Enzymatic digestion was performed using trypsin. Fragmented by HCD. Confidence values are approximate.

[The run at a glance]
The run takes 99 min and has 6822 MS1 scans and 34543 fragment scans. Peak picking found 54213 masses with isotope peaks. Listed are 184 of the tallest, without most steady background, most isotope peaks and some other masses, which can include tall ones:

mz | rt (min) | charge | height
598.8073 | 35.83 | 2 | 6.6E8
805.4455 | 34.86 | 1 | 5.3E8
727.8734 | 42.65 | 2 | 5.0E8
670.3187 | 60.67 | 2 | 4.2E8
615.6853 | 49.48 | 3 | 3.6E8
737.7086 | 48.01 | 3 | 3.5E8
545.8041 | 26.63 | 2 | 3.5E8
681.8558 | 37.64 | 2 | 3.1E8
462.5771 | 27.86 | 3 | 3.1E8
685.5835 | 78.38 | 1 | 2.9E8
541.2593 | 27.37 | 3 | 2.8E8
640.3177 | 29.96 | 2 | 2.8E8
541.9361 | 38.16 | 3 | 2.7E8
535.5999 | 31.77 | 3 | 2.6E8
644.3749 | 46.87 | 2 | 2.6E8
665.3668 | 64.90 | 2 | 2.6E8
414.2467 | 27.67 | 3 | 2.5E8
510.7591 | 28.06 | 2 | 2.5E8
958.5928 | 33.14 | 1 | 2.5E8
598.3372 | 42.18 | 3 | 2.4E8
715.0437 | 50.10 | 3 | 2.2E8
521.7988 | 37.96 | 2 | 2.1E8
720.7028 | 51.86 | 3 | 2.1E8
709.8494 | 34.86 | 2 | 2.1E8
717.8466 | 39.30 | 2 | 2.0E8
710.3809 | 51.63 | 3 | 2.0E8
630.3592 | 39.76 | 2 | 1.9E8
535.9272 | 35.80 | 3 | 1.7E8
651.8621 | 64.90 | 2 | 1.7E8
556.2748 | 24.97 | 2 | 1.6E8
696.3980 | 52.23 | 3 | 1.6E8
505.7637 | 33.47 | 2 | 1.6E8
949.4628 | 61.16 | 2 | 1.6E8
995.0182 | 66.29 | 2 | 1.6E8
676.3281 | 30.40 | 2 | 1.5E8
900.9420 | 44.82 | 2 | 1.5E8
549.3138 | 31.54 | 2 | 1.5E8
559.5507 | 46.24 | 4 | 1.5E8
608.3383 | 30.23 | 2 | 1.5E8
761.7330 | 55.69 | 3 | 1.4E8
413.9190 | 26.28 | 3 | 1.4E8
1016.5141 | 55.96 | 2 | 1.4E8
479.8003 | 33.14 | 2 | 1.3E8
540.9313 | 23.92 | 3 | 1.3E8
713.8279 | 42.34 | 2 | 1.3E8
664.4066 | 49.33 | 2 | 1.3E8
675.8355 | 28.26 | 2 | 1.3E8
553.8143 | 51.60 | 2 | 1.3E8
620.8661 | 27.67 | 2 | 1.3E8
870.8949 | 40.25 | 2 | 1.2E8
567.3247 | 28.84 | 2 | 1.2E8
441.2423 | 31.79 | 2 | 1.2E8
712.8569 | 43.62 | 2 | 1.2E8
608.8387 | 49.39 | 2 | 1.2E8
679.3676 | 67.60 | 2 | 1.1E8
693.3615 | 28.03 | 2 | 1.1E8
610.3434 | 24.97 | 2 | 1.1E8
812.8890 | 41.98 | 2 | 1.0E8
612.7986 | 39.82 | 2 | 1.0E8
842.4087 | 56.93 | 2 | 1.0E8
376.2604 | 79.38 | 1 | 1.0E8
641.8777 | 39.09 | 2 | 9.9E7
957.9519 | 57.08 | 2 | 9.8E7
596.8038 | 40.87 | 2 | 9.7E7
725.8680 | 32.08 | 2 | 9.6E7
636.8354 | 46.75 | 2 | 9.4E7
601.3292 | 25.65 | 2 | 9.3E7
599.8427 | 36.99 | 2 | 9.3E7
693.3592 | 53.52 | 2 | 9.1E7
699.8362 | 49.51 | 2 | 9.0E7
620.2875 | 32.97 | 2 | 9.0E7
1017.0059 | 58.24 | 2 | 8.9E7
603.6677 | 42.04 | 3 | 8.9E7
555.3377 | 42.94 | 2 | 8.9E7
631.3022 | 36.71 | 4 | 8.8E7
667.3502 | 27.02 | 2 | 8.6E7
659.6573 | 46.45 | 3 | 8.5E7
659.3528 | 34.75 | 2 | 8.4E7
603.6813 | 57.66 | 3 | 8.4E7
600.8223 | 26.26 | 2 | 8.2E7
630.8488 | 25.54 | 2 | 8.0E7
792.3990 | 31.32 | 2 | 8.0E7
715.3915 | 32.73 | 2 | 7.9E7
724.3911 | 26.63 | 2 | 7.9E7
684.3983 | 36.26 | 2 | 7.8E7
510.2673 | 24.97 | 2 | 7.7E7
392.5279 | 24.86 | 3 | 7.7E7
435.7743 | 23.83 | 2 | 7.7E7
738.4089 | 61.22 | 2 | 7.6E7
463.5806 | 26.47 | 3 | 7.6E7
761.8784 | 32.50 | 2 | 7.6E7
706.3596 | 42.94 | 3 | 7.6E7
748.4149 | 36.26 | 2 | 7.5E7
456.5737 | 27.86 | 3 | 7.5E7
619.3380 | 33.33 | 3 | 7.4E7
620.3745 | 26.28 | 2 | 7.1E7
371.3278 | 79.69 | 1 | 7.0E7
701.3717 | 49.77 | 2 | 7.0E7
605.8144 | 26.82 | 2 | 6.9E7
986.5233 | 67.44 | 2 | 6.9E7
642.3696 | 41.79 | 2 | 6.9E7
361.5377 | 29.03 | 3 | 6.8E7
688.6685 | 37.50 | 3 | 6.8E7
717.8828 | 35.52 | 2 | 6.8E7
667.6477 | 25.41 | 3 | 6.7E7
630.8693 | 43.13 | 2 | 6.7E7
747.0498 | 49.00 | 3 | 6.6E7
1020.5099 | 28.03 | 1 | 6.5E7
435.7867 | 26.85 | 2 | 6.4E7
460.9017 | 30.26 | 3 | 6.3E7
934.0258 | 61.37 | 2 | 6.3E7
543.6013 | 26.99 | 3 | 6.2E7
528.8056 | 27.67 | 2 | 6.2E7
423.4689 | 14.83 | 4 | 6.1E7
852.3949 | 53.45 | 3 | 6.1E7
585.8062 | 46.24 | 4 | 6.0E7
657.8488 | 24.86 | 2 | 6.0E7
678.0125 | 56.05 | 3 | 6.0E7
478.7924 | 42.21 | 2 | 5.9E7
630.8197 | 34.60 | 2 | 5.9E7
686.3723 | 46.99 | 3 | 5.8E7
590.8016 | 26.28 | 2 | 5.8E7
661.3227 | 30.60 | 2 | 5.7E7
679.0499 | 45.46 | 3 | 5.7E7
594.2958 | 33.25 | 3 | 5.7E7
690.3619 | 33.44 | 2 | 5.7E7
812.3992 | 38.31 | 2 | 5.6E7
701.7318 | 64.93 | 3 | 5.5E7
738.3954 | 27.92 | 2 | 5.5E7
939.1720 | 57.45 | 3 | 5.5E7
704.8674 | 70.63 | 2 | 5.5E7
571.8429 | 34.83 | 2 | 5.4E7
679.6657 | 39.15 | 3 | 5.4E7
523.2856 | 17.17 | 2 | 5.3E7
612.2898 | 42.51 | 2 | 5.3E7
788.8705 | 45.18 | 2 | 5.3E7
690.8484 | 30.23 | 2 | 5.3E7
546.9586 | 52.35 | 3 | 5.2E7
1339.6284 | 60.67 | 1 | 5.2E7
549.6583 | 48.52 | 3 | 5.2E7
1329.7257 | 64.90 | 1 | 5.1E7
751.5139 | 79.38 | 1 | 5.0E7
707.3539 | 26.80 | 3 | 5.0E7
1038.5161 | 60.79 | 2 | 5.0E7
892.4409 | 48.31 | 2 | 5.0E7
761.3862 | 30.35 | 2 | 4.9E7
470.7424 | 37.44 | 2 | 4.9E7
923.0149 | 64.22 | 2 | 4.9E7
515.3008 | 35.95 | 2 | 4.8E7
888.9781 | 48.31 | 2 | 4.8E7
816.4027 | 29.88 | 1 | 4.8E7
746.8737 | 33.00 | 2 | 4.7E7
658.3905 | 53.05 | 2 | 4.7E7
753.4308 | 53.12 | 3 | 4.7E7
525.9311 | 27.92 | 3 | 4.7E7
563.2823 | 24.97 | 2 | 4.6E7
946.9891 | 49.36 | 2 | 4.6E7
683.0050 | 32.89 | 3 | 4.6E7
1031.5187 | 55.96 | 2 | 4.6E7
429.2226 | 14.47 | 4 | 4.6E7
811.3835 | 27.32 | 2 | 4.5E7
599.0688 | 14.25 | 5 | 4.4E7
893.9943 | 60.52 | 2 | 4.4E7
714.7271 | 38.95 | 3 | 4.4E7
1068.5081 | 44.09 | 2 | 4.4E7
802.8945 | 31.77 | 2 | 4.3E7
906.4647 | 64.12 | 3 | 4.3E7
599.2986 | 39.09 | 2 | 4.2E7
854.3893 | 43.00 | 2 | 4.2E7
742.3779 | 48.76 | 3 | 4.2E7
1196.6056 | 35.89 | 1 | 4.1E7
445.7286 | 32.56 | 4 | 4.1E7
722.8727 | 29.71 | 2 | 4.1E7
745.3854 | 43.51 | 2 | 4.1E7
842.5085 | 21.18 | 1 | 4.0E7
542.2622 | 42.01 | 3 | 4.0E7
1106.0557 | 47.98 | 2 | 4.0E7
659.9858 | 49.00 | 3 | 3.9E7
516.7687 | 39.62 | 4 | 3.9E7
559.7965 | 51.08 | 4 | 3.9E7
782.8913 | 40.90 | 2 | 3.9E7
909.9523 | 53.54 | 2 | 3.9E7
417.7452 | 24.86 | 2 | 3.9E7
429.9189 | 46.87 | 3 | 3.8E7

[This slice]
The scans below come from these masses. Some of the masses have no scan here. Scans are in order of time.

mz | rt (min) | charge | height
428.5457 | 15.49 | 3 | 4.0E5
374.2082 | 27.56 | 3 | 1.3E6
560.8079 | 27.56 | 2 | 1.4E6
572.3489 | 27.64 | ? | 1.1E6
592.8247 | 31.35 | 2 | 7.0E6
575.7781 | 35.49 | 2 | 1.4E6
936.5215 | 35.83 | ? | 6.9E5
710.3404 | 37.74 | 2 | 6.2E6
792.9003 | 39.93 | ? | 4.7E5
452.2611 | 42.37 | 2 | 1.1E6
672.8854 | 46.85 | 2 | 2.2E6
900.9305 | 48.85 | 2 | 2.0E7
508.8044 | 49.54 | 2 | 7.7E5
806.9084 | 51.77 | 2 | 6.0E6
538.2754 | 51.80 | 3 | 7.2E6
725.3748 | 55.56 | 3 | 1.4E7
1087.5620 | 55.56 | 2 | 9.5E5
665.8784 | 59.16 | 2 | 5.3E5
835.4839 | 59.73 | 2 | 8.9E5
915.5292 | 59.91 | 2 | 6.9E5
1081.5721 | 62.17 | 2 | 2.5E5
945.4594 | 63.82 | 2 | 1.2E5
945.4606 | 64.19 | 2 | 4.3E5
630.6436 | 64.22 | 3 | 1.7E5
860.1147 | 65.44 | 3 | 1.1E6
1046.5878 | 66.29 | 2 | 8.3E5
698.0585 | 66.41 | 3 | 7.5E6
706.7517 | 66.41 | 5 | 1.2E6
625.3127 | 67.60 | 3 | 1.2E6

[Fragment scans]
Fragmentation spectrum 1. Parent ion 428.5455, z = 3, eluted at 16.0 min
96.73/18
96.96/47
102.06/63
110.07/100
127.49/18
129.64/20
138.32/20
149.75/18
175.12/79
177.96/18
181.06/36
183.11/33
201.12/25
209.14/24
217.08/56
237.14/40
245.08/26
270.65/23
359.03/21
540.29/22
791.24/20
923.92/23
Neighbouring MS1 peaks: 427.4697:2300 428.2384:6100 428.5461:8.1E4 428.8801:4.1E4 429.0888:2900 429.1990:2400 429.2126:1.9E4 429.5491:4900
Explained peaks: no ion series assigned
Interpretation: no confident match

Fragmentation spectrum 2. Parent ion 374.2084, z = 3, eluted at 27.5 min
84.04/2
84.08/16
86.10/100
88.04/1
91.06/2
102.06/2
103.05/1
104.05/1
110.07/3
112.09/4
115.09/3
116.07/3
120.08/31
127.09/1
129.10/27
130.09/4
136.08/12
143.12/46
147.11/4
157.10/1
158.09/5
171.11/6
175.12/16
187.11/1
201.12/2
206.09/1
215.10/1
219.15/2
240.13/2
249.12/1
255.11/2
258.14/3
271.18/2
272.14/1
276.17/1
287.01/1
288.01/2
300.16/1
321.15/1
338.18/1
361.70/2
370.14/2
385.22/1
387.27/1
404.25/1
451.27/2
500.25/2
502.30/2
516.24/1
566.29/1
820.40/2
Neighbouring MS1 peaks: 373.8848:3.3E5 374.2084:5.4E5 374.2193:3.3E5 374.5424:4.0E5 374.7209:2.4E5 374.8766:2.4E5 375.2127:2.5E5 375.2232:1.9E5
Explained peaks: 86.10 = imm(L/I), 88.04 = imm(D), 112.09 = imm(R-17), 136.08 = imm(Y), 143.12 = a2, 158.09 = y1-17, 171.11 = b2, 175.12 = y1, 272.14 = DR internal, 321.15 = y2-17, 338.18 = y2, 361.70 = y5^2+, 385.22 = IDR internal, 451.27 = y3, 500.25 = IDRD internal, 566.29 = y4, 820.40 = y6-17
Interpretation: GLIDRDLYR
Match probability: 95%
Could also be: none found

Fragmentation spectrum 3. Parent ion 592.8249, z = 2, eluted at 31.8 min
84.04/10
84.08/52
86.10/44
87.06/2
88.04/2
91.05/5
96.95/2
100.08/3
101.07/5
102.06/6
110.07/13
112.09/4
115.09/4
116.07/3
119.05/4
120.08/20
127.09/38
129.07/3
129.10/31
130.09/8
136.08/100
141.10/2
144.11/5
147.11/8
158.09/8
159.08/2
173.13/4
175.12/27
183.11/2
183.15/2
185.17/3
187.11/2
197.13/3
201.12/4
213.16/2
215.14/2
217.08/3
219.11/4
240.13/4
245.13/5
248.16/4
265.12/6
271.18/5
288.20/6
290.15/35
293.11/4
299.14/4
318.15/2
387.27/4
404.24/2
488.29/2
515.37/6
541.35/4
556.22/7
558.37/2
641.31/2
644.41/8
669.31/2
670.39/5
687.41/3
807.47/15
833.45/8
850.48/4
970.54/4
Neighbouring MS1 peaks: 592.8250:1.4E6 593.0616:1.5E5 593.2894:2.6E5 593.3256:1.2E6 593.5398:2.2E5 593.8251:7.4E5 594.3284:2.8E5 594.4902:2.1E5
Explained peaks: no ion series assigned
Interpretation: no peptide assigned

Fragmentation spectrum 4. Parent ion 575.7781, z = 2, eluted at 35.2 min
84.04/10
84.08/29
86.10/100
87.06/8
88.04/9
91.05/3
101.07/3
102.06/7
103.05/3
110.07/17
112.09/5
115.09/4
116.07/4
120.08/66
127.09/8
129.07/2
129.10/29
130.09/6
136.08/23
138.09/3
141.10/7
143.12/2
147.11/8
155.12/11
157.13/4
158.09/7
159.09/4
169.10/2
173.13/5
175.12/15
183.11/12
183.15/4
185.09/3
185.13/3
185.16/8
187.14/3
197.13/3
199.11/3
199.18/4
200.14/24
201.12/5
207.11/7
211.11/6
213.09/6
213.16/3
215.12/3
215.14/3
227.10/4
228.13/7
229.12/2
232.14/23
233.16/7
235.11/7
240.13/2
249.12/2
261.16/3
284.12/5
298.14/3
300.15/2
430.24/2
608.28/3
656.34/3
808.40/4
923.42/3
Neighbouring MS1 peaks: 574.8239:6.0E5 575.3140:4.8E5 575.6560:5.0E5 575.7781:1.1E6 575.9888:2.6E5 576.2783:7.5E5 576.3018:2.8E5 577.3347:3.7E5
Explained peaks: 86.10 = imm(L/I), 87.06 = a1, 88.04 = imm(D), 112.09 = imm(R-17), 120.08 = imm(F), 158.09 = y1-17, 173.13 = SL-28 internal, 175.12 = y1, 183.11 = SL-18 internal, 200.14 = a2, 201.12 = SL internal, 211.11 = b2-17, 228.13 = b2, 229.12 = LD internal, 232.14 = y2, 608.28 = y5, 808.40 = y7, 923.42 = y8
Interpretation: NLDSLNFDGR
Match probability: 98%
Could also be: none found

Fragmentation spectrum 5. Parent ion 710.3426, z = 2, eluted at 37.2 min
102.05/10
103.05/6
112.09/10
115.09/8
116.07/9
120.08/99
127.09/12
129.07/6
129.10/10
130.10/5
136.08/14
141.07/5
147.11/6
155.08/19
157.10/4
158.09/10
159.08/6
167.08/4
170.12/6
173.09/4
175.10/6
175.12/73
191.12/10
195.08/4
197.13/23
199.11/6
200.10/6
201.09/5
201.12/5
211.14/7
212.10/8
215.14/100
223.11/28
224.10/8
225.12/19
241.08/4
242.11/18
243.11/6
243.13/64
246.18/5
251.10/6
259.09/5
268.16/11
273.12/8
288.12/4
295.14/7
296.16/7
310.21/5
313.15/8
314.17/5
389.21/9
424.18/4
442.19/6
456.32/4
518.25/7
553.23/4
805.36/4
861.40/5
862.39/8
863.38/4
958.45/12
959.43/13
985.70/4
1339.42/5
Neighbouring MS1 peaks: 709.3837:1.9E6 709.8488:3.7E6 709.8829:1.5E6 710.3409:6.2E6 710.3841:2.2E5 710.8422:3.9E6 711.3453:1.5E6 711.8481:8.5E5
Explained peaks: 102.05 = a1, 112.09 = imm(R-17), 120.08 = imm(F), 127.09 = PG-28 internal, 141.07 = SA-18 internal, 155.08 = PG internal, 158.09 = y1-17, 159.08 = SA internal, 173.09 = AQ(+0.98)-28 internal, 175.12 = y1, 201.09 = AQ(+0.98) internal, 215.14 = a2, 224.10 = PGS-18 internal, 225.12 = b2-18, 241.08 = Q(+0.98)E-18 internal, 242.11 = PGS internal, 243.13 = b2, 259.09 = Q(+0.98)E internal, 273.12 = y2-17, 288.12 = SAQ(+0.98) internal, 296.16 = b3-18, 313.15 = PGSA internal, 314.17 = b3, 389.21 = y3, 442.19 = PGSAQ(+0.98) internal, 518.25 = y4, 805.36 = y7, 862.39 = y8, 959.43 = y9
Interpretation: ELAFPGSAQ(+0.98)EVDR
Match probability: 95%
Could also be: none found

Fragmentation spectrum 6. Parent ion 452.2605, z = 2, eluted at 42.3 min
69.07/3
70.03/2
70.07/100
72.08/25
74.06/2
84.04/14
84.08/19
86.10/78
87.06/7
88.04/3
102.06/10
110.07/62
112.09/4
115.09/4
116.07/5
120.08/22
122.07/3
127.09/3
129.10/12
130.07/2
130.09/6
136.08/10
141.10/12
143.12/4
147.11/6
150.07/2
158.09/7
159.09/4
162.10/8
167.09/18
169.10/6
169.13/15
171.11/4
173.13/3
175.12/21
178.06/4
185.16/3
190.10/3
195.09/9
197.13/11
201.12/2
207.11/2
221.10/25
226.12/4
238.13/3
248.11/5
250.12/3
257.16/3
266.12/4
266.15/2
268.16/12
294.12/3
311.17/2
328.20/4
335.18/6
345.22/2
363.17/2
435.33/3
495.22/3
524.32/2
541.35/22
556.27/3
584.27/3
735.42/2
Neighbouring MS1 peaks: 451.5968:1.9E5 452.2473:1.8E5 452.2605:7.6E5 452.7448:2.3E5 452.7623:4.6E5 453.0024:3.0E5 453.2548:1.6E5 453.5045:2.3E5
Explained peaks: 70.07 = imm(P), 72.08 = imm(V), 110.07 = imm(H), 112.09 = imm(R-17), 141.10 = a2, 143.12 = VA-28 internal, 158.09 = y1-17, 167.09 = GH-28 internal, 169.10 = b2, 169.13 = PV-28 internal, 171.11 = VA internal, 175.12 = y1, 195.09 = GH internal, 197.13 = PV internal, 226.12 = b3, 257.16 = y2-17, 266.12 = AGH internal, 268.16 = PVA internal, 328.20 = y3-17, 335.18 = a4, 345.22 = y3, 363.17 = b4, 524.32 = y5-17, 541.35 = y5, 735.42 = y7
Interpretation: PAGHPVAVR
Match probability: 50%
Could also be: none found

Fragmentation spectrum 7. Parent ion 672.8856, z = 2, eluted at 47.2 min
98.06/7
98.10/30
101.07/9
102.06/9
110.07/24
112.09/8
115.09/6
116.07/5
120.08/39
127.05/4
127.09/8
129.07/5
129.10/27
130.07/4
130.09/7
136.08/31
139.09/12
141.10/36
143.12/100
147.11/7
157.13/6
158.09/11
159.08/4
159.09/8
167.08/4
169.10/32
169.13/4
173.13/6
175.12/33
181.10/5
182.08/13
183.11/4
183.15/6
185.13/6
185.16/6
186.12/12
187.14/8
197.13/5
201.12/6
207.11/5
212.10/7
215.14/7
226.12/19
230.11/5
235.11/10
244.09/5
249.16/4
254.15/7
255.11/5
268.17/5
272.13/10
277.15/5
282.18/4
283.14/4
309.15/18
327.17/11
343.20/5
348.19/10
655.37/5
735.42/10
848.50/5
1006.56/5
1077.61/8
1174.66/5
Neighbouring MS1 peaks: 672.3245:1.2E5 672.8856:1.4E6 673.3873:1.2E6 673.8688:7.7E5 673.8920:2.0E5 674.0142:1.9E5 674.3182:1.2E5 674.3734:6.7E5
Explained peaks: 112.09 = imm(R-17), 136.08 = imm(Y), 143.12 = a1, 158.09 = y1-17, 175.12 = y1, 212.10 = AGT-18 internal, 226.12 = PAG internal, 230.11 = AGT internal, 268.17 = b2, 272.13 = y2-17, 327.17 = PAGT internal, 343.20 = AGTI internal, 348.19 = IAY internal, 735.42 = y6, 848.50 = y7, 1006.56 = y9, 1077.61 = y10, 1174.66 = y11
Interpretation: (+57.02)-LPAGTIAYLVNR
Match probability: 85%
Could also be: none found

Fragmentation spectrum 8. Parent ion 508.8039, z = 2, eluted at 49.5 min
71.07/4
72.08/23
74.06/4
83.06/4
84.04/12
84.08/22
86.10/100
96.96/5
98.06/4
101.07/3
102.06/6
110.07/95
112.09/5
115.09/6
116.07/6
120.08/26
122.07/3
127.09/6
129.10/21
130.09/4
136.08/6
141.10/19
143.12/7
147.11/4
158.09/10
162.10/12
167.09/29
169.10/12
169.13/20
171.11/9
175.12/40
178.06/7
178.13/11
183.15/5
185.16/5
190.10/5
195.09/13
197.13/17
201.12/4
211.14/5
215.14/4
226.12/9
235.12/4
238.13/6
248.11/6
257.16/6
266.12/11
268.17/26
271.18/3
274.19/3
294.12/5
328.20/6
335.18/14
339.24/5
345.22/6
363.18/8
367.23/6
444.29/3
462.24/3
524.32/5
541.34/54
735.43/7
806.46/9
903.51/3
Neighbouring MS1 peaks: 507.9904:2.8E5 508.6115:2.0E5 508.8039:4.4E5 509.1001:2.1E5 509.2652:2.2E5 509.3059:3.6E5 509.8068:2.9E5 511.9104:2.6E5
Explained peaks: 72.08 = imm(V), 86.10 = imm(L/I), 110.07 = imm(H), 112.09 = imm(R-17), 141.10 = PA-28 internal, 143.12 = VA-28 internal, 158.09 = y1-17, 167.09 = GH-28 internal, 169.10 = PA internal, 169.13 = PV-28 internal, 171.11 = VA internal, 175.12 = y1, 183.15 = a2, 195.09 = GH internal, 197.13 = PV internal, 211.14 = b2, 226.12 = PAG internal, 235.12 = HP internal, 257.16 = y2-17, 266.12 = AGH internal, 268.17 = PVA internal, 271.18 = y5^2+, 274.19 = y2, 328.20 = y3-17, 345.22 = y3, 363.18 = PAGH internal, 367.23 = PVAV internal, 444.29 = y4, 524.32 = y5-17, 541.34 = y5, 735.43 = y7, 806.46 = y8, 903.51 = y9
Interpretation: IPAGHPVAVR
Match probability: 99%
Could also be: none found

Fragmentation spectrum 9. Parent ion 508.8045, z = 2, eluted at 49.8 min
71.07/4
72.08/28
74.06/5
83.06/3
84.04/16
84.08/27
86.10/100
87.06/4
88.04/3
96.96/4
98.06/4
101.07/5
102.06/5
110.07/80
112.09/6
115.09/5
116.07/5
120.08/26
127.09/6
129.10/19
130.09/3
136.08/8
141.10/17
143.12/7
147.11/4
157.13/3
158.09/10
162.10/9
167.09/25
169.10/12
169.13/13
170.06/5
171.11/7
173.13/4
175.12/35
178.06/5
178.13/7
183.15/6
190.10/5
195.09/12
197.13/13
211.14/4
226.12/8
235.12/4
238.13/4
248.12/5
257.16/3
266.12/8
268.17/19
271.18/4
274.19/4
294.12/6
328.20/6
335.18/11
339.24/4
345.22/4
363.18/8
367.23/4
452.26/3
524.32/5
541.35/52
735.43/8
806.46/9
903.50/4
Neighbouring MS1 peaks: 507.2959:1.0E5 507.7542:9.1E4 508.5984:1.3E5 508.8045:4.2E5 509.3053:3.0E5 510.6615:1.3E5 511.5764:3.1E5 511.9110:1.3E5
Same precursor as scan 8 and at about the same time. Recurring here: that scan's b2, y1, y2, y3, y5, y5^2+, y7 and y8.
Explained peaks: 72.08 = imm(V), 86.10 = imm(L/I), 110.07 = imm(H), 112.09 = imm(R-17), 141.10 = PA-28 internal, 143.12 = VA-28 internal, 158.09 = y1-17, 167.09 = GH-28 internal, 169.10 = PA internal, 169.13 = PV-28 internal, 171.11 = VA internal, 175.12 = y1, 183.15 = a2, 195.09 = GH internal, 197.13 = PV internal, 211.14 = b2, 226.12 = PAG internal, 235.12 = HP internal, 257.16 = y2-17, 266.12 = AGH internal, 268.17 = PVA internal, 271.18 = y5^2+, 274.19 = y2, 328.20 = y3-17, 345.22 = y3, 363.18 = PAGH internal, 367.23 = PVAV internal, 452.26 = y9^2+, 524.32 = y5-17, 541.35 = y5, 735.43 = y7, 806.46 = y8
Interpretation: IPAGHPVAVR
Match probability: 99%
Could also be: none found

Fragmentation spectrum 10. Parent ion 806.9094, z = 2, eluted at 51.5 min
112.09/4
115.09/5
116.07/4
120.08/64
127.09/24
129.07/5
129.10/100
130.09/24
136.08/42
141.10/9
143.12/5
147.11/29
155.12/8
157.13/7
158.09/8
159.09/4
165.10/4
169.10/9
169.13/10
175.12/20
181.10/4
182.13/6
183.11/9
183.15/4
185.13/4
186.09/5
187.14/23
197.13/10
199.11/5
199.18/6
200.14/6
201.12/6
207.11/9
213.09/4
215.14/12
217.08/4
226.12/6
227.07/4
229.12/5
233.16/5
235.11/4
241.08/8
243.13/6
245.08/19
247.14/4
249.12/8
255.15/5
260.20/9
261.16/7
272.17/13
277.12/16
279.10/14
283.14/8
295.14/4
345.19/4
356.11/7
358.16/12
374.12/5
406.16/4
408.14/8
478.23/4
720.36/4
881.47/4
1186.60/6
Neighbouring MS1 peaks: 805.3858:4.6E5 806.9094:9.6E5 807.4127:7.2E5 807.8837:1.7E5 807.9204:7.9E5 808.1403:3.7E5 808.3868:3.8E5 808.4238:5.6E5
Explained peaks: 120.08 = imm(F), 129.10 = y1-18, 130.09 = y1-17, 136.08 = imm(Y), 147.11 = y1, 182.13 = b2-18, 183.11 = b2-17, 200.14 = b2, 260.20 = y2, 345.19 = b3-18, 356.11 = EED-18 internal, 358.16 = DEL internal, 374.12 = EED internal, 406.16 = FEE internal, 408.14 = YDE internal, 478.23 = b4, 720.36 = b6
Interpretation: KAYDELFEEDLLK
Match probability: 90%
Could also be: none found

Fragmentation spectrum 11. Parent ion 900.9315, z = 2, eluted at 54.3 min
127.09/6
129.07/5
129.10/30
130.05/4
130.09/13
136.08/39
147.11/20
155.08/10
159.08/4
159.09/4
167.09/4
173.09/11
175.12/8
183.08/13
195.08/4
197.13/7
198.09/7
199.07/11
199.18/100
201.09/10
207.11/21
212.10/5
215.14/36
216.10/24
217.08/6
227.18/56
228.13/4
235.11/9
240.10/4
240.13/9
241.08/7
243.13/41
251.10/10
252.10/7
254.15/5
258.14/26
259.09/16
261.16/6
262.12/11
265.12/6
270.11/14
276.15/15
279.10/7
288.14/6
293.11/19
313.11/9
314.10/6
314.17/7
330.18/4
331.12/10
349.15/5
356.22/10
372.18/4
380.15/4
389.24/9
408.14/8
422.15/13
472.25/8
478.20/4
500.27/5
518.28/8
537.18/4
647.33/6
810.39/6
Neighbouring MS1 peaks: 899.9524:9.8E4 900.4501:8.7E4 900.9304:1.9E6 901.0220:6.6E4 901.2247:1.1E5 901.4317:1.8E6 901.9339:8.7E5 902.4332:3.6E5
Explained peaks: 129.10 = y1-18, 130.09 = y1-17, 136.08 = imm(Y), 147.11 = y1, 199.18 = a2, 227.18 = b2, 258.14 = y2-18, 276.15 = y2, 313.11 = NTD-18 internal, 314.17 = LEA internal, 331.12 = NTD internal, 349.15 = SFN internal, 356.22 = b3, 372.18 = EEI internal, 380.15 = TDY internal, 389.24 = y3, 408.14 = DYE internal, 422.15 = YEE internal, 500.27 = y4-18, 518.28 = y4, 537.18 = DYEE internal, 647.33 = y5, 810.39 = y6
Interpretation: ILEASFNTDYEEIEK
Match probability: 99%
Could also be: none found

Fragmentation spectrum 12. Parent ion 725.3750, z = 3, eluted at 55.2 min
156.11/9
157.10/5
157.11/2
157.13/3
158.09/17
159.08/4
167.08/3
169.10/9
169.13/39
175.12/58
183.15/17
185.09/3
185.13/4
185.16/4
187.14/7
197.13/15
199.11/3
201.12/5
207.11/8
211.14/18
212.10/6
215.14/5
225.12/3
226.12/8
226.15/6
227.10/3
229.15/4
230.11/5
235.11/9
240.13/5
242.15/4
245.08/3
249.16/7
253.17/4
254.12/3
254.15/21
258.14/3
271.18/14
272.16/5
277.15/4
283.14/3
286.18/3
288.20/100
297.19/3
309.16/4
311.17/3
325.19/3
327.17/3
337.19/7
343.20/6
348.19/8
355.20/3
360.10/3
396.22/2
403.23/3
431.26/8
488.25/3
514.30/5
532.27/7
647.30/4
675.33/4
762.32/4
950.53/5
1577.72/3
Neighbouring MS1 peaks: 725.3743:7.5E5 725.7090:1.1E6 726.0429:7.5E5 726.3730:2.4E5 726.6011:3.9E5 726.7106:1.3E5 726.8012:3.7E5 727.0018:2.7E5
Explained peaks: 157.10 = VG internal, 157.11 = y1-18, 157.13 = IA-28 internal, 158.09 = y1-17, 159.08 = GT internal, 169.13 = PV-28 internal, 175.12 = y1, 183.15 = a2, 185.13 = IA internal, 187.14 = TI-28 internal, 197.13 = PV internal, 207.11 = AY-28 internal, 211.14 = b2, 215.14 = TI internal, 235.11 = AY internal, 240.13 = VGT-18 internal, 245.08 = DE internal, 249.16 = YL-28 internal, 254.15 = PVG internal, 258.14 = VGT internal, 271.18 = y2-17, 272.16 = GTI internal, 277.15 = YL internal, 286.18 = TIA internal, 288.20 = y2, 343.20 = GTIA internal, 348.19 = IAY internal, 355.20 = PVGT internal, 360.10 = DDE internal, 403.23 = y3, 532.27 = y4, 647.30 = y5, 762.32 = y6
Interpretation: LPVGTIAYLVNRDDDEDLR
Match probability: 90%
Could also be: none found

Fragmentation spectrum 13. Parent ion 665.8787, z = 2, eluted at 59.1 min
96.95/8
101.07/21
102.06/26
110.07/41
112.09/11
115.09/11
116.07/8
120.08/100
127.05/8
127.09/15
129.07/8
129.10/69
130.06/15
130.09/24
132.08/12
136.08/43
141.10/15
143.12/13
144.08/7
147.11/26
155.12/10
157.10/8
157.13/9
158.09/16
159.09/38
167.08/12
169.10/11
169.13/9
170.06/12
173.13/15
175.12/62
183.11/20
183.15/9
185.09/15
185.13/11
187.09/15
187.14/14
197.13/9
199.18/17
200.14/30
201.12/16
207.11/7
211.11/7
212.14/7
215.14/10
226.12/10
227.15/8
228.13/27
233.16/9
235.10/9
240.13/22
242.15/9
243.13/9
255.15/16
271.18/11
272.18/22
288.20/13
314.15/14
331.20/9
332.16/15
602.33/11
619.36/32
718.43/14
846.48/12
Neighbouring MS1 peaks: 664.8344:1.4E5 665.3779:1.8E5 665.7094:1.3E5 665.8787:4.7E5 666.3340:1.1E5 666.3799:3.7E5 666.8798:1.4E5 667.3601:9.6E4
Explained peaks: 101.07 = imm(Q), 112.09 = imm(R-17), 120.08 = imm(F), 127.05 = b2-18, 158.09 = y1-17, 175.12 = y1, 240.13 = b3-18, 271.18 = y2-17, 288.20 = y2, 314.15 = PSF-18 internal, 332.16 = PSF internal, 602.33 = y5-17, 619.36 = y5, 718.43 = y6, 846.48 = y7
Interpretation: GSLNLQVPSFLR
Match probability: 90%
Could also be: none found

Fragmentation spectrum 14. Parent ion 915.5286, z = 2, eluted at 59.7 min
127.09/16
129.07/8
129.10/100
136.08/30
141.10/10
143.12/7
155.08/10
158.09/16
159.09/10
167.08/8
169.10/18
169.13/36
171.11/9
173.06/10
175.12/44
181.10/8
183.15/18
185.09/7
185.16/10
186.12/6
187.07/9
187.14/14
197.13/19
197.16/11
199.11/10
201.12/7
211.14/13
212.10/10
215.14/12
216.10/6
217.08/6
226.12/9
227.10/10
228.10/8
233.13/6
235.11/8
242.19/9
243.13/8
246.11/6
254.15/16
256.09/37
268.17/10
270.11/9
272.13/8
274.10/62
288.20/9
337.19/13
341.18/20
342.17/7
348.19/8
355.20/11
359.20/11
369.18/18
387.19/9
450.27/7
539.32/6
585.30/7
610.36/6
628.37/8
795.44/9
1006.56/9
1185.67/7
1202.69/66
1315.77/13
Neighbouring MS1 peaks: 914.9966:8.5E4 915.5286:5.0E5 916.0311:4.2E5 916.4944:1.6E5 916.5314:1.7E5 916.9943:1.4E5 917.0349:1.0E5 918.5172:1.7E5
Explained peaks: 136.08 = imm(Y), 158.09 = y1-17, 173.06 = b2, 175.12 = y1, 246.11 = a3, 254.15 = PVG internal, 256.09 = b3-18, 272.13 = y2-17, 274.10 = b3, 348.19 = IAY internal, 355.20 = PVGT internal, 369.18 = b4-18, 387.19 = b4, 539.32 = b11-18^2+, 610.36 = b6-18, 628.37 = b6, 1006.56 = y9, 1185.67 = y11-17, 1202.69 = y11, 1315.77 = y12
Interpretation: GDTIKLPVGTIAYLVNR
Match probability: 80%
Could also be: GDTIKLPAGTIVYLVNR, probability 10%
Different peptides fit this precursor.

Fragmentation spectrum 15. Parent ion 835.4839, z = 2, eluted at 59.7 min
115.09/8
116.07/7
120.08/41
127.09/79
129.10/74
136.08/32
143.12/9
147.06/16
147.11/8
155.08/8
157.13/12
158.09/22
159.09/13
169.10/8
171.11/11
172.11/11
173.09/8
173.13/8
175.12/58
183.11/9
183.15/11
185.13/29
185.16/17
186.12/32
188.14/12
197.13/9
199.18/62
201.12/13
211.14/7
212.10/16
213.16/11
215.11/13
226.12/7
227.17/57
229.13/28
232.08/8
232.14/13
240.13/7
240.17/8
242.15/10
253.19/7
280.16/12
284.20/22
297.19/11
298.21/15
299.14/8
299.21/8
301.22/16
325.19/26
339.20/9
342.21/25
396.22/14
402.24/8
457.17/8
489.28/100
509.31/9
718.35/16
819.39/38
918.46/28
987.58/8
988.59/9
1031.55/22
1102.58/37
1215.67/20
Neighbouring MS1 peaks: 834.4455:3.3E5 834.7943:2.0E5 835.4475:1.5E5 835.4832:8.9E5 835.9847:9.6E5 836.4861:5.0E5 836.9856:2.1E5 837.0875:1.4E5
Explained peaks: 158.09 = y1-17, 175.12 = y1, 215.11 = y2-17, 232.14 = y2, 284.20 = VAL internal, 298.21 = ALI internal, 299.21 = KVA internal, 402.24 = y4, 489.28 = y5, 718.35 = y8, 819.39 = y9, 1215.67 = y13
Interpretation: LRGKVALITGGDSGIGR
Match probability: 75%
Could also be: none found

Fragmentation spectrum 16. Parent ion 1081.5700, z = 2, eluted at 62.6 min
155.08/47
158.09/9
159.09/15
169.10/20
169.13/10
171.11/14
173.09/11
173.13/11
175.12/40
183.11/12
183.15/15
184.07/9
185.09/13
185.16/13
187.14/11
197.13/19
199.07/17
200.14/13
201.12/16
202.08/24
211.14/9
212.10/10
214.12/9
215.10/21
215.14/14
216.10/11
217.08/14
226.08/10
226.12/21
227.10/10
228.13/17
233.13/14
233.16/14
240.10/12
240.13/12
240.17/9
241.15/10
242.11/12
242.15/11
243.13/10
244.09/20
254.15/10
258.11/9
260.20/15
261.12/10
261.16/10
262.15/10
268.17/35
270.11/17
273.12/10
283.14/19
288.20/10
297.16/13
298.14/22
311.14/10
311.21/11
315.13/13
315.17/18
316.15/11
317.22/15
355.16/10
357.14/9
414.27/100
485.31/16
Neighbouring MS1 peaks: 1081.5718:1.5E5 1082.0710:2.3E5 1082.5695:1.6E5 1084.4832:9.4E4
Explained peaks: 215.10 = b2, 260.20 = y2, 298.14 = b3-18, 316.15 = b3, 317.22 = y3, 414.27 = y4, 485.31 = y5
Interpretation: VDTASNLFTTITVNEAAPGLK
Match probability: 50%
Could also be: LSAVREAFFRGGGGGSLPDLR, probability 5%
Different peptides fit this precursor.

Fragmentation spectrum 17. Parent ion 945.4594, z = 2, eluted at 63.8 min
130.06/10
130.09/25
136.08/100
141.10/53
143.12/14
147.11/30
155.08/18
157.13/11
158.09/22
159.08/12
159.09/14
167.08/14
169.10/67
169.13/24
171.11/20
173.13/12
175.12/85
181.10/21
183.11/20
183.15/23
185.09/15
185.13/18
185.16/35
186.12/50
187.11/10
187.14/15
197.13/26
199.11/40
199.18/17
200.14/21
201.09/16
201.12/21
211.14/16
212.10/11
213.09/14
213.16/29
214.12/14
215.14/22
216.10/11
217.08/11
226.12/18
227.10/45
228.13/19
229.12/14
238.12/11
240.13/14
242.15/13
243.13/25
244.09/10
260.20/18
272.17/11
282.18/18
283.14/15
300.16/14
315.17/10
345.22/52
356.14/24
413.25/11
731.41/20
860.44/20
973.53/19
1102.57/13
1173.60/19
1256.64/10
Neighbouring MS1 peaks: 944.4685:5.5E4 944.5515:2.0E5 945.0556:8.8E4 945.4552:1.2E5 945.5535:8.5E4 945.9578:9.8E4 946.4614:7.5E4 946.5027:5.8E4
Explained peaks: 158.09 = y1-17, 175.12 = y1, 187.14 = a2, 197.13 = b2-18, 215.14 = b2, 300.16 = LAD internal, 345.22 = y3, 356.14 = PEE internal, 731.41 = y7, 860.44 = y8, 973.53 = y9, 1102.57 = y10, 1173.60 = y11, 1256.64 = y12-64
Interpretation: LTPEEM(+15.99)AEIESLADAVR
Match probability: 99%
Could also be: none found

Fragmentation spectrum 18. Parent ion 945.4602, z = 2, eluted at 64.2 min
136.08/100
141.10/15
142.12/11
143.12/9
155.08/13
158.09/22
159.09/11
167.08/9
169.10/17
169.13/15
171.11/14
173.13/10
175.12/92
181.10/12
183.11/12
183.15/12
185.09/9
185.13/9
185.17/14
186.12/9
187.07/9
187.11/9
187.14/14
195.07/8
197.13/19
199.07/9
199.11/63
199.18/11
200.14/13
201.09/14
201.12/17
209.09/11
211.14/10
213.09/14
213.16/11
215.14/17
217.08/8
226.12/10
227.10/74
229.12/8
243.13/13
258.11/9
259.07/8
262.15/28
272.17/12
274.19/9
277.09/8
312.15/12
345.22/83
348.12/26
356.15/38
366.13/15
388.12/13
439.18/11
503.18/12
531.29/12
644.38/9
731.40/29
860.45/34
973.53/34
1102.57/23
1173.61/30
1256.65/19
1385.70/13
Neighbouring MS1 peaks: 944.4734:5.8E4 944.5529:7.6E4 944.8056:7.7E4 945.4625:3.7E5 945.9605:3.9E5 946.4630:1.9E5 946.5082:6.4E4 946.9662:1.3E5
Same precursor as scan 17 and at about the same time. Shared peaks include that scan's b2, y1, y3, y7, y8, y9, y10 and y11.
Explained peaks: 158.09 = y1-17, 175.12 = y1, 187.14 = a2, 197.13 = b2-18, 215.14 = b2, 258.11 = ADA internal, 274.19 = y2, 345.22 = y3, 348.12 = EM(+15.99)A internal, 356.15 = PEE internal, 503.18 = PEEM(+15.99) internal, 531.29 = y5, 644.38 = y6, 731.40 = y7, 860.45 = y8, 973.53 = y9, 1102.57 = y10, 1173.61 = y11, 1256.65 = y12-64
Interpretation: LTPEEM(+15.99)AEIESLADAVR
Match probability: 99%
Could also be: none found

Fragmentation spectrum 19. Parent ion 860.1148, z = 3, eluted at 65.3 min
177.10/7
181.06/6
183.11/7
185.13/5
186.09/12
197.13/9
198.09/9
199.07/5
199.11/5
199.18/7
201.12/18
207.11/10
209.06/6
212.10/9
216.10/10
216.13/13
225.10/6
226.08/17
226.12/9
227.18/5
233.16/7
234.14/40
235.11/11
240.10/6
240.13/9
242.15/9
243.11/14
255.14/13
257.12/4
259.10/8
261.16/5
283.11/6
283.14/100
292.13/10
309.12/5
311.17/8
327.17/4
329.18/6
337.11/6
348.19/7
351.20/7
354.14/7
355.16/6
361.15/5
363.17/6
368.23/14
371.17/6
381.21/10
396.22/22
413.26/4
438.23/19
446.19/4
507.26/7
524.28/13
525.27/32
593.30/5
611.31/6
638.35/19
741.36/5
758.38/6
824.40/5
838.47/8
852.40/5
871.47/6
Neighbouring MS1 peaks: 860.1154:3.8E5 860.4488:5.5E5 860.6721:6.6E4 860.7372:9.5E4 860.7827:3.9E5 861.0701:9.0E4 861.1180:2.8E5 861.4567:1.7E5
Explained peaks: 183.11 = LS-18 internal, 186.09 = GQ internal, 198.09 = QS-18 internal, 199.18 = LL-28 internal, 201.12 = LS internal, 207.11 = SF-28 internal, 216.10 = QS internal, 216.13 = y2-18, 227.18 = LL internal, 233.16 = FL-28 internal, 234.14 = y2, 235.11 = SF internal, 242.15 = QI internal, 243.11 = NQ internal, 255.14 = a3, 257.12 = QQ internal, 259.10 = SGN internal, 261.16 = FL internal, 283.14 = b3, 292.13 = SGF internal, 311.17 = IQS-18 internal, 329.18 = IQS internal, 348.19 = SFL internal, 363.17 = QSF internal, 368.23 = a4, 371.17 = QNQ internal, 381.21 = y3, 396.22 = b4, 438.23 = y4, 507.26 = b5-17, 524.28 = b5, 525.27 = y5, 593.30 = b6-18, 611.31 = b6, 638.35 = y6, 758.38 = b7, 838.47 = y8, 871.47 = b8
Interpretation: PGQIQSFLLSGNQNQQSILSGFSK
Match probability: 50%
Could also be: PGQLQSFLLSGNQNQQSILSGFSK, probability 50%
Leucine and isoleucine cannot be told apart here.

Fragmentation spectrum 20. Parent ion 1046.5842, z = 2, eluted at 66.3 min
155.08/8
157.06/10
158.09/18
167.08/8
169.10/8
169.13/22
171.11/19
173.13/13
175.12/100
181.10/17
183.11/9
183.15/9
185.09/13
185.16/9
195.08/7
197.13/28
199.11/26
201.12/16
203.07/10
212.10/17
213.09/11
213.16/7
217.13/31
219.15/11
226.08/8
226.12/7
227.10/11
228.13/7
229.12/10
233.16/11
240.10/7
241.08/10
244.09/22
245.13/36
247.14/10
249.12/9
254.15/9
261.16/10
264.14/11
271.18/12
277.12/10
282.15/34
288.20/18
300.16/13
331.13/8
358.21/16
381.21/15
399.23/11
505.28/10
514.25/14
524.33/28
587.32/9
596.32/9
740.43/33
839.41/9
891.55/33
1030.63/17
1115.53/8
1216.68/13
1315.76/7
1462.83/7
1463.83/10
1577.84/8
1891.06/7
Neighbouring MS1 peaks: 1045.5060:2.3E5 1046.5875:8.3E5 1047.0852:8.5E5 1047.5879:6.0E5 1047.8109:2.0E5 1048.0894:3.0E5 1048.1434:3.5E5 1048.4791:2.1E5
Explained peaks: 158.09 = y1-17, 169.13 = a2, 175.12 = y1, 197.13 = b2, 271.18 = y2-17, 282.15 = PTT-18 internal, 288.20 = y2, 300.16 = PTT internal, 358.21 = PFL internal, 381.21 = b4-18, 399.23 = b4, 505.28 = PFLF internal, 514.25 = PTTVD internal, 740.43 = y12^2+, 891.55 = y7, 1030.63 = y8-17, 1216.68 = y10-17, 1315.76 = y11-17, 1462.83 = y12-17, 1463.83 = y12-17 M+1, 1577.84 = y13-17
Interpretation: VPTTVDFVADRPFLFVIR
Match probability: 90%
Could also be: none found

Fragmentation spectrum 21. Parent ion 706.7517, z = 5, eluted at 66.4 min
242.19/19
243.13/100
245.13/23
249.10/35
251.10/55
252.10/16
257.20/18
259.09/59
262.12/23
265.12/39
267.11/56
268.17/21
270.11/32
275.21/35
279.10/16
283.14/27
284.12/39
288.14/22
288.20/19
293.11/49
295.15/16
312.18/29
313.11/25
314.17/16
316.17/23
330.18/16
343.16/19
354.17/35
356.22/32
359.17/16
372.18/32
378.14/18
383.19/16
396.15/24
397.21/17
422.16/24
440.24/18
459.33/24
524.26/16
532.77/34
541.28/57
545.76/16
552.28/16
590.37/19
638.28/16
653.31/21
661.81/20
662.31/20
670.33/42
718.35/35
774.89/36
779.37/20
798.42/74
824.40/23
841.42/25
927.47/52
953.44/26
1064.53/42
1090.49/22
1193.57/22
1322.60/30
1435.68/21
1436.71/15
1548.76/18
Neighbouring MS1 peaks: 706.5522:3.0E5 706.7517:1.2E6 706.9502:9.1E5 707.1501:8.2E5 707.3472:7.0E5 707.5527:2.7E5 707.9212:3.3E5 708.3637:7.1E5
Explained peaks: 295.15 = y2-17, 312.18 = y2, 314.17 = LEA internal, 354.17 = EEI-18 internal, 356.22 = ILE internal, 372.18 = EEI internal, 378.14 = EEH-18 internal, 396.15 = EEH internal, 422.16 = YEE internal, 440.24 = y3, 532.77 = y8^2+, 541.28 = y4, 653.31 = y5-17, 661.81 = y10^2+, 662.31 = y10^2+ M+1, 670.33 = y5, 718.35 = y11^2+, 774.89 = y12^2+, 798.42 = y6, 927.47 = y7, 1064.53 = y8, 1193.57 = y9, 1322.60 = y10, 1435.68 = y11
Interpretation: NILEAAFNTDYEEIEKVLLEEHEKETQHR as its M+2 isotope
Match probability: 70%
Could also be: NILEAAFN(+0.98)TDYEEIEKVLLEEHEKETQHR as its M+1 isotope, probability 10%; N(+0.98)ILEAAFNTDYEEIEKVLLEEHEKETQHR as its M+1 isotope, probability 5%
The extra dalton could be deamidation or an isotope peak.

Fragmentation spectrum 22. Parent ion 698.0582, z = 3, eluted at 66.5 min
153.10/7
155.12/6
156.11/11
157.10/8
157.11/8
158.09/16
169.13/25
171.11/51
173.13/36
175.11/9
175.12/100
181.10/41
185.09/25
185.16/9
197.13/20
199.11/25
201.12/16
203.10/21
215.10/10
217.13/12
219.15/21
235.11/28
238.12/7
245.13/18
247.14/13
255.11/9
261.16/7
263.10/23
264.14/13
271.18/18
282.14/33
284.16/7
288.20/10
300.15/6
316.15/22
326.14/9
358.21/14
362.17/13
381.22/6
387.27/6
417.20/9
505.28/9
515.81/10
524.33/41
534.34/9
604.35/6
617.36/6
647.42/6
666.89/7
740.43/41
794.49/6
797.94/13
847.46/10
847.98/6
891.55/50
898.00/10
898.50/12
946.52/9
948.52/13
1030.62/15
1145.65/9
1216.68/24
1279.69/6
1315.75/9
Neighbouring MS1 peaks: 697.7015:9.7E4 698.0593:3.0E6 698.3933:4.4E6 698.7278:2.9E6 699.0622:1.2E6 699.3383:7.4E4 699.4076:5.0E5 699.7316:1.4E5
Same neutral mass as scan 20, at another charge and at about the same time. Recurring here: scan 20's b2, y1, y2, y7 and y12^2+.
Explained peaks: 157.11 = y1-18, 158.09 = y1-17, 169.13 = a2, 171.11 = VA internal, 173.13 = TV-28 internal, 175.11 = TT-28 internal, 175.12 = y1, 181.10 = PT-18 internal, 185.09 = TT-18 internal, 197.13 = b2, 199.11 = PT internal, 201.12 = TV internal, 203.10 = TT internal, 215.10 = VD internal, 217.13 = PF-28 internal, 219.15 = FV-28 internal, 235.11 = DF-28 internal, 245.13 = PF internal, 247.14 = FV internal, 261.16 = FL internal, 263.10 = DF internal, 271.18 = y2-17, 282.14 = PTT-18 internal, 288.20 = y2, 300.15 = PTT internal, 316.15 = TVD internal, 358.21 = PFL internal, 362.17 = VDF internal, 381.22 = b4-18, 387.27 = y3, 417.20 = TTVD internal, 505.28 = PFLF internal, 515.81 = y8-17^2+, 524.33 = y8^2+, 534.34 = y4, 604.35 = PFLFV internal, 617.36 = y10^2+, 647.42 = y5, 666.89 = y11^2+, 740.43 = y12^2+, 794.49 = y6, 797.94 = y13^2+, 891.55 = y7, 898.00 = y15^2+, 898.50 = y15^2+ M+1, 948.52 = y16^2+, 1030.62 = y8-17, 1145.65 = y9-17, 1216.68 = y10-17, 1315.75 = y11-17
Interpretation: VPTTVDFVADRPFLFVIR
Match probability: 99%
Could also be: none found

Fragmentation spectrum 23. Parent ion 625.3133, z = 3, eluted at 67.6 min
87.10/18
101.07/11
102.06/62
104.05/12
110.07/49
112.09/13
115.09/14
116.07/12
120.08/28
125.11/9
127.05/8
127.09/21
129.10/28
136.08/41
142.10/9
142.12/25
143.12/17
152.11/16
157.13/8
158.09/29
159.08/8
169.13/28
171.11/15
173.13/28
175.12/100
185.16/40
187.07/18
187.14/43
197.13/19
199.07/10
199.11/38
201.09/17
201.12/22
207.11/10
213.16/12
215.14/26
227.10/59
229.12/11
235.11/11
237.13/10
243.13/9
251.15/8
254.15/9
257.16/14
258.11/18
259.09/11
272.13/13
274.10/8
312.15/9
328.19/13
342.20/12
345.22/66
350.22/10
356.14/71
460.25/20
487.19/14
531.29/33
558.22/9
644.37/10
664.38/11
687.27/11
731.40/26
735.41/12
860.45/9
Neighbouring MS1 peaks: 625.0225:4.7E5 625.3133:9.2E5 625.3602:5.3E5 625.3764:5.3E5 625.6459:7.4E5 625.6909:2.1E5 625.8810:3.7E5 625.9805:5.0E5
Compared with scan 17, this peptide measures about 15.99 Da lighter. The peaks in common include scan 17's b2, y1, y3, y7 and y8.
Explained peaks: 102.06 = imm(E), 104.05 = imm(M), 112.09 = imm(R-17), 158.09 = y1-17, 175.12 = y1, 187.14 = a2, 197.13 = b2-18, 215.14 = b2, 257.16 = y2-17, 258.11 = ADA internal, 345.22 = y3, 356.14 = PEE internal, 460.25 = y4, 487.19 = PEEM internal, 531.29 = y5, 558.22 = PEEMA internal, 644.37 = y6, 687.27 = PEEMAE internal, 731.40 = y7, 860.45 = y8
Interpretation: LTPEEMAEIESLADAVR
Match probability: 99%
Could also be: none found

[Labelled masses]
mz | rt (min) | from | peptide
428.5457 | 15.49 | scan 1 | unknown
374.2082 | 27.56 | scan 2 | GLIDRDLYR
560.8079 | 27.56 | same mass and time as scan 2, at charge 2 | GLIDRDLYR
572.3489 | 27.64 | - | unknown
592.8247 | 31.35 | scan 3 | unknown
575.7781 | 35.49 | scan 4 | NLDSLNFDGR
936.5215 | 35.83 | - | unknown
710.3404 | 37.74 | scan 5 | ELAFPGSAQ(+0.98)EVDR
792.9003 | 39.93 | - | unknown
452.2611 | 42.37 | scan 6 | PAGHPVAVR (only a guess)
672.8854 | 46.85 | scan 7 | (+57.02)-LPAGTIAYLVNR
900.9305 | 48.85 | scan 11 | ILEASFNTDYEEIEK
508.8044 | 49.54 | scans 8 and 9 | IPAGHPVAVR
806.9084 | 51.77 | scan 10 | KAYDELFEEDLLK
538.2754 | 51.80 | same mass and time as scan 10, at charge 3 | KAYDELFEEDLLK
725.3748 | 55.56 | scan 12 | LPVGTIAYLVNRDDDEDLR
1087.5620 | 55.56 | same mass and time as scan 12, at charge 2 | LPVGTIAYLVNRDDDEDLR
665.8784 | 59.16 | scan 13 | GSLNLQVPSFLR
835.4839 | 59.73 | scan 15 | LRGKVALITGGDSGIGR (uncertain)
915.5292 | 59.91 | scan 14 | GDTIKLPVGTIAYLVNR (uncertain)
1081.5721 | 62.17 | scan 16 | VDTASNLFTTITVNEAAPGLK (only a guess)
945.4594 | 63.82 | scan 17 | LTPEEM(+15.99)AEIESLADAVR
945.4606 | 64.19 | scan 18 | LTPEEM(+15.99)AEIESLADAVR
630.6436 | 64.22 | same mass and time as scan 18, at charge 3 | LTPEEM(+15.99)AEIESLADAVR
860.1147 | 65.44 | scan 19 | PGQIQSFLLSGNQNQQSILSGFSK (I or L uncertain)
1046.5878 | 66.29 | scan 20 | VPTTVDFVADRPFLFVIR
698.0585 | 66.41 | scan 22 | VPTTVDFVADRPFLFVIR
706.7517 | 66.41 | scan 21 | NILEAAFNTDYEEIEKVLLEEHEKETQHR as its M+2 isotope (uncertain)
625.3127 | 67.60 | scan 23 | LTPEEMAEIESLADAVR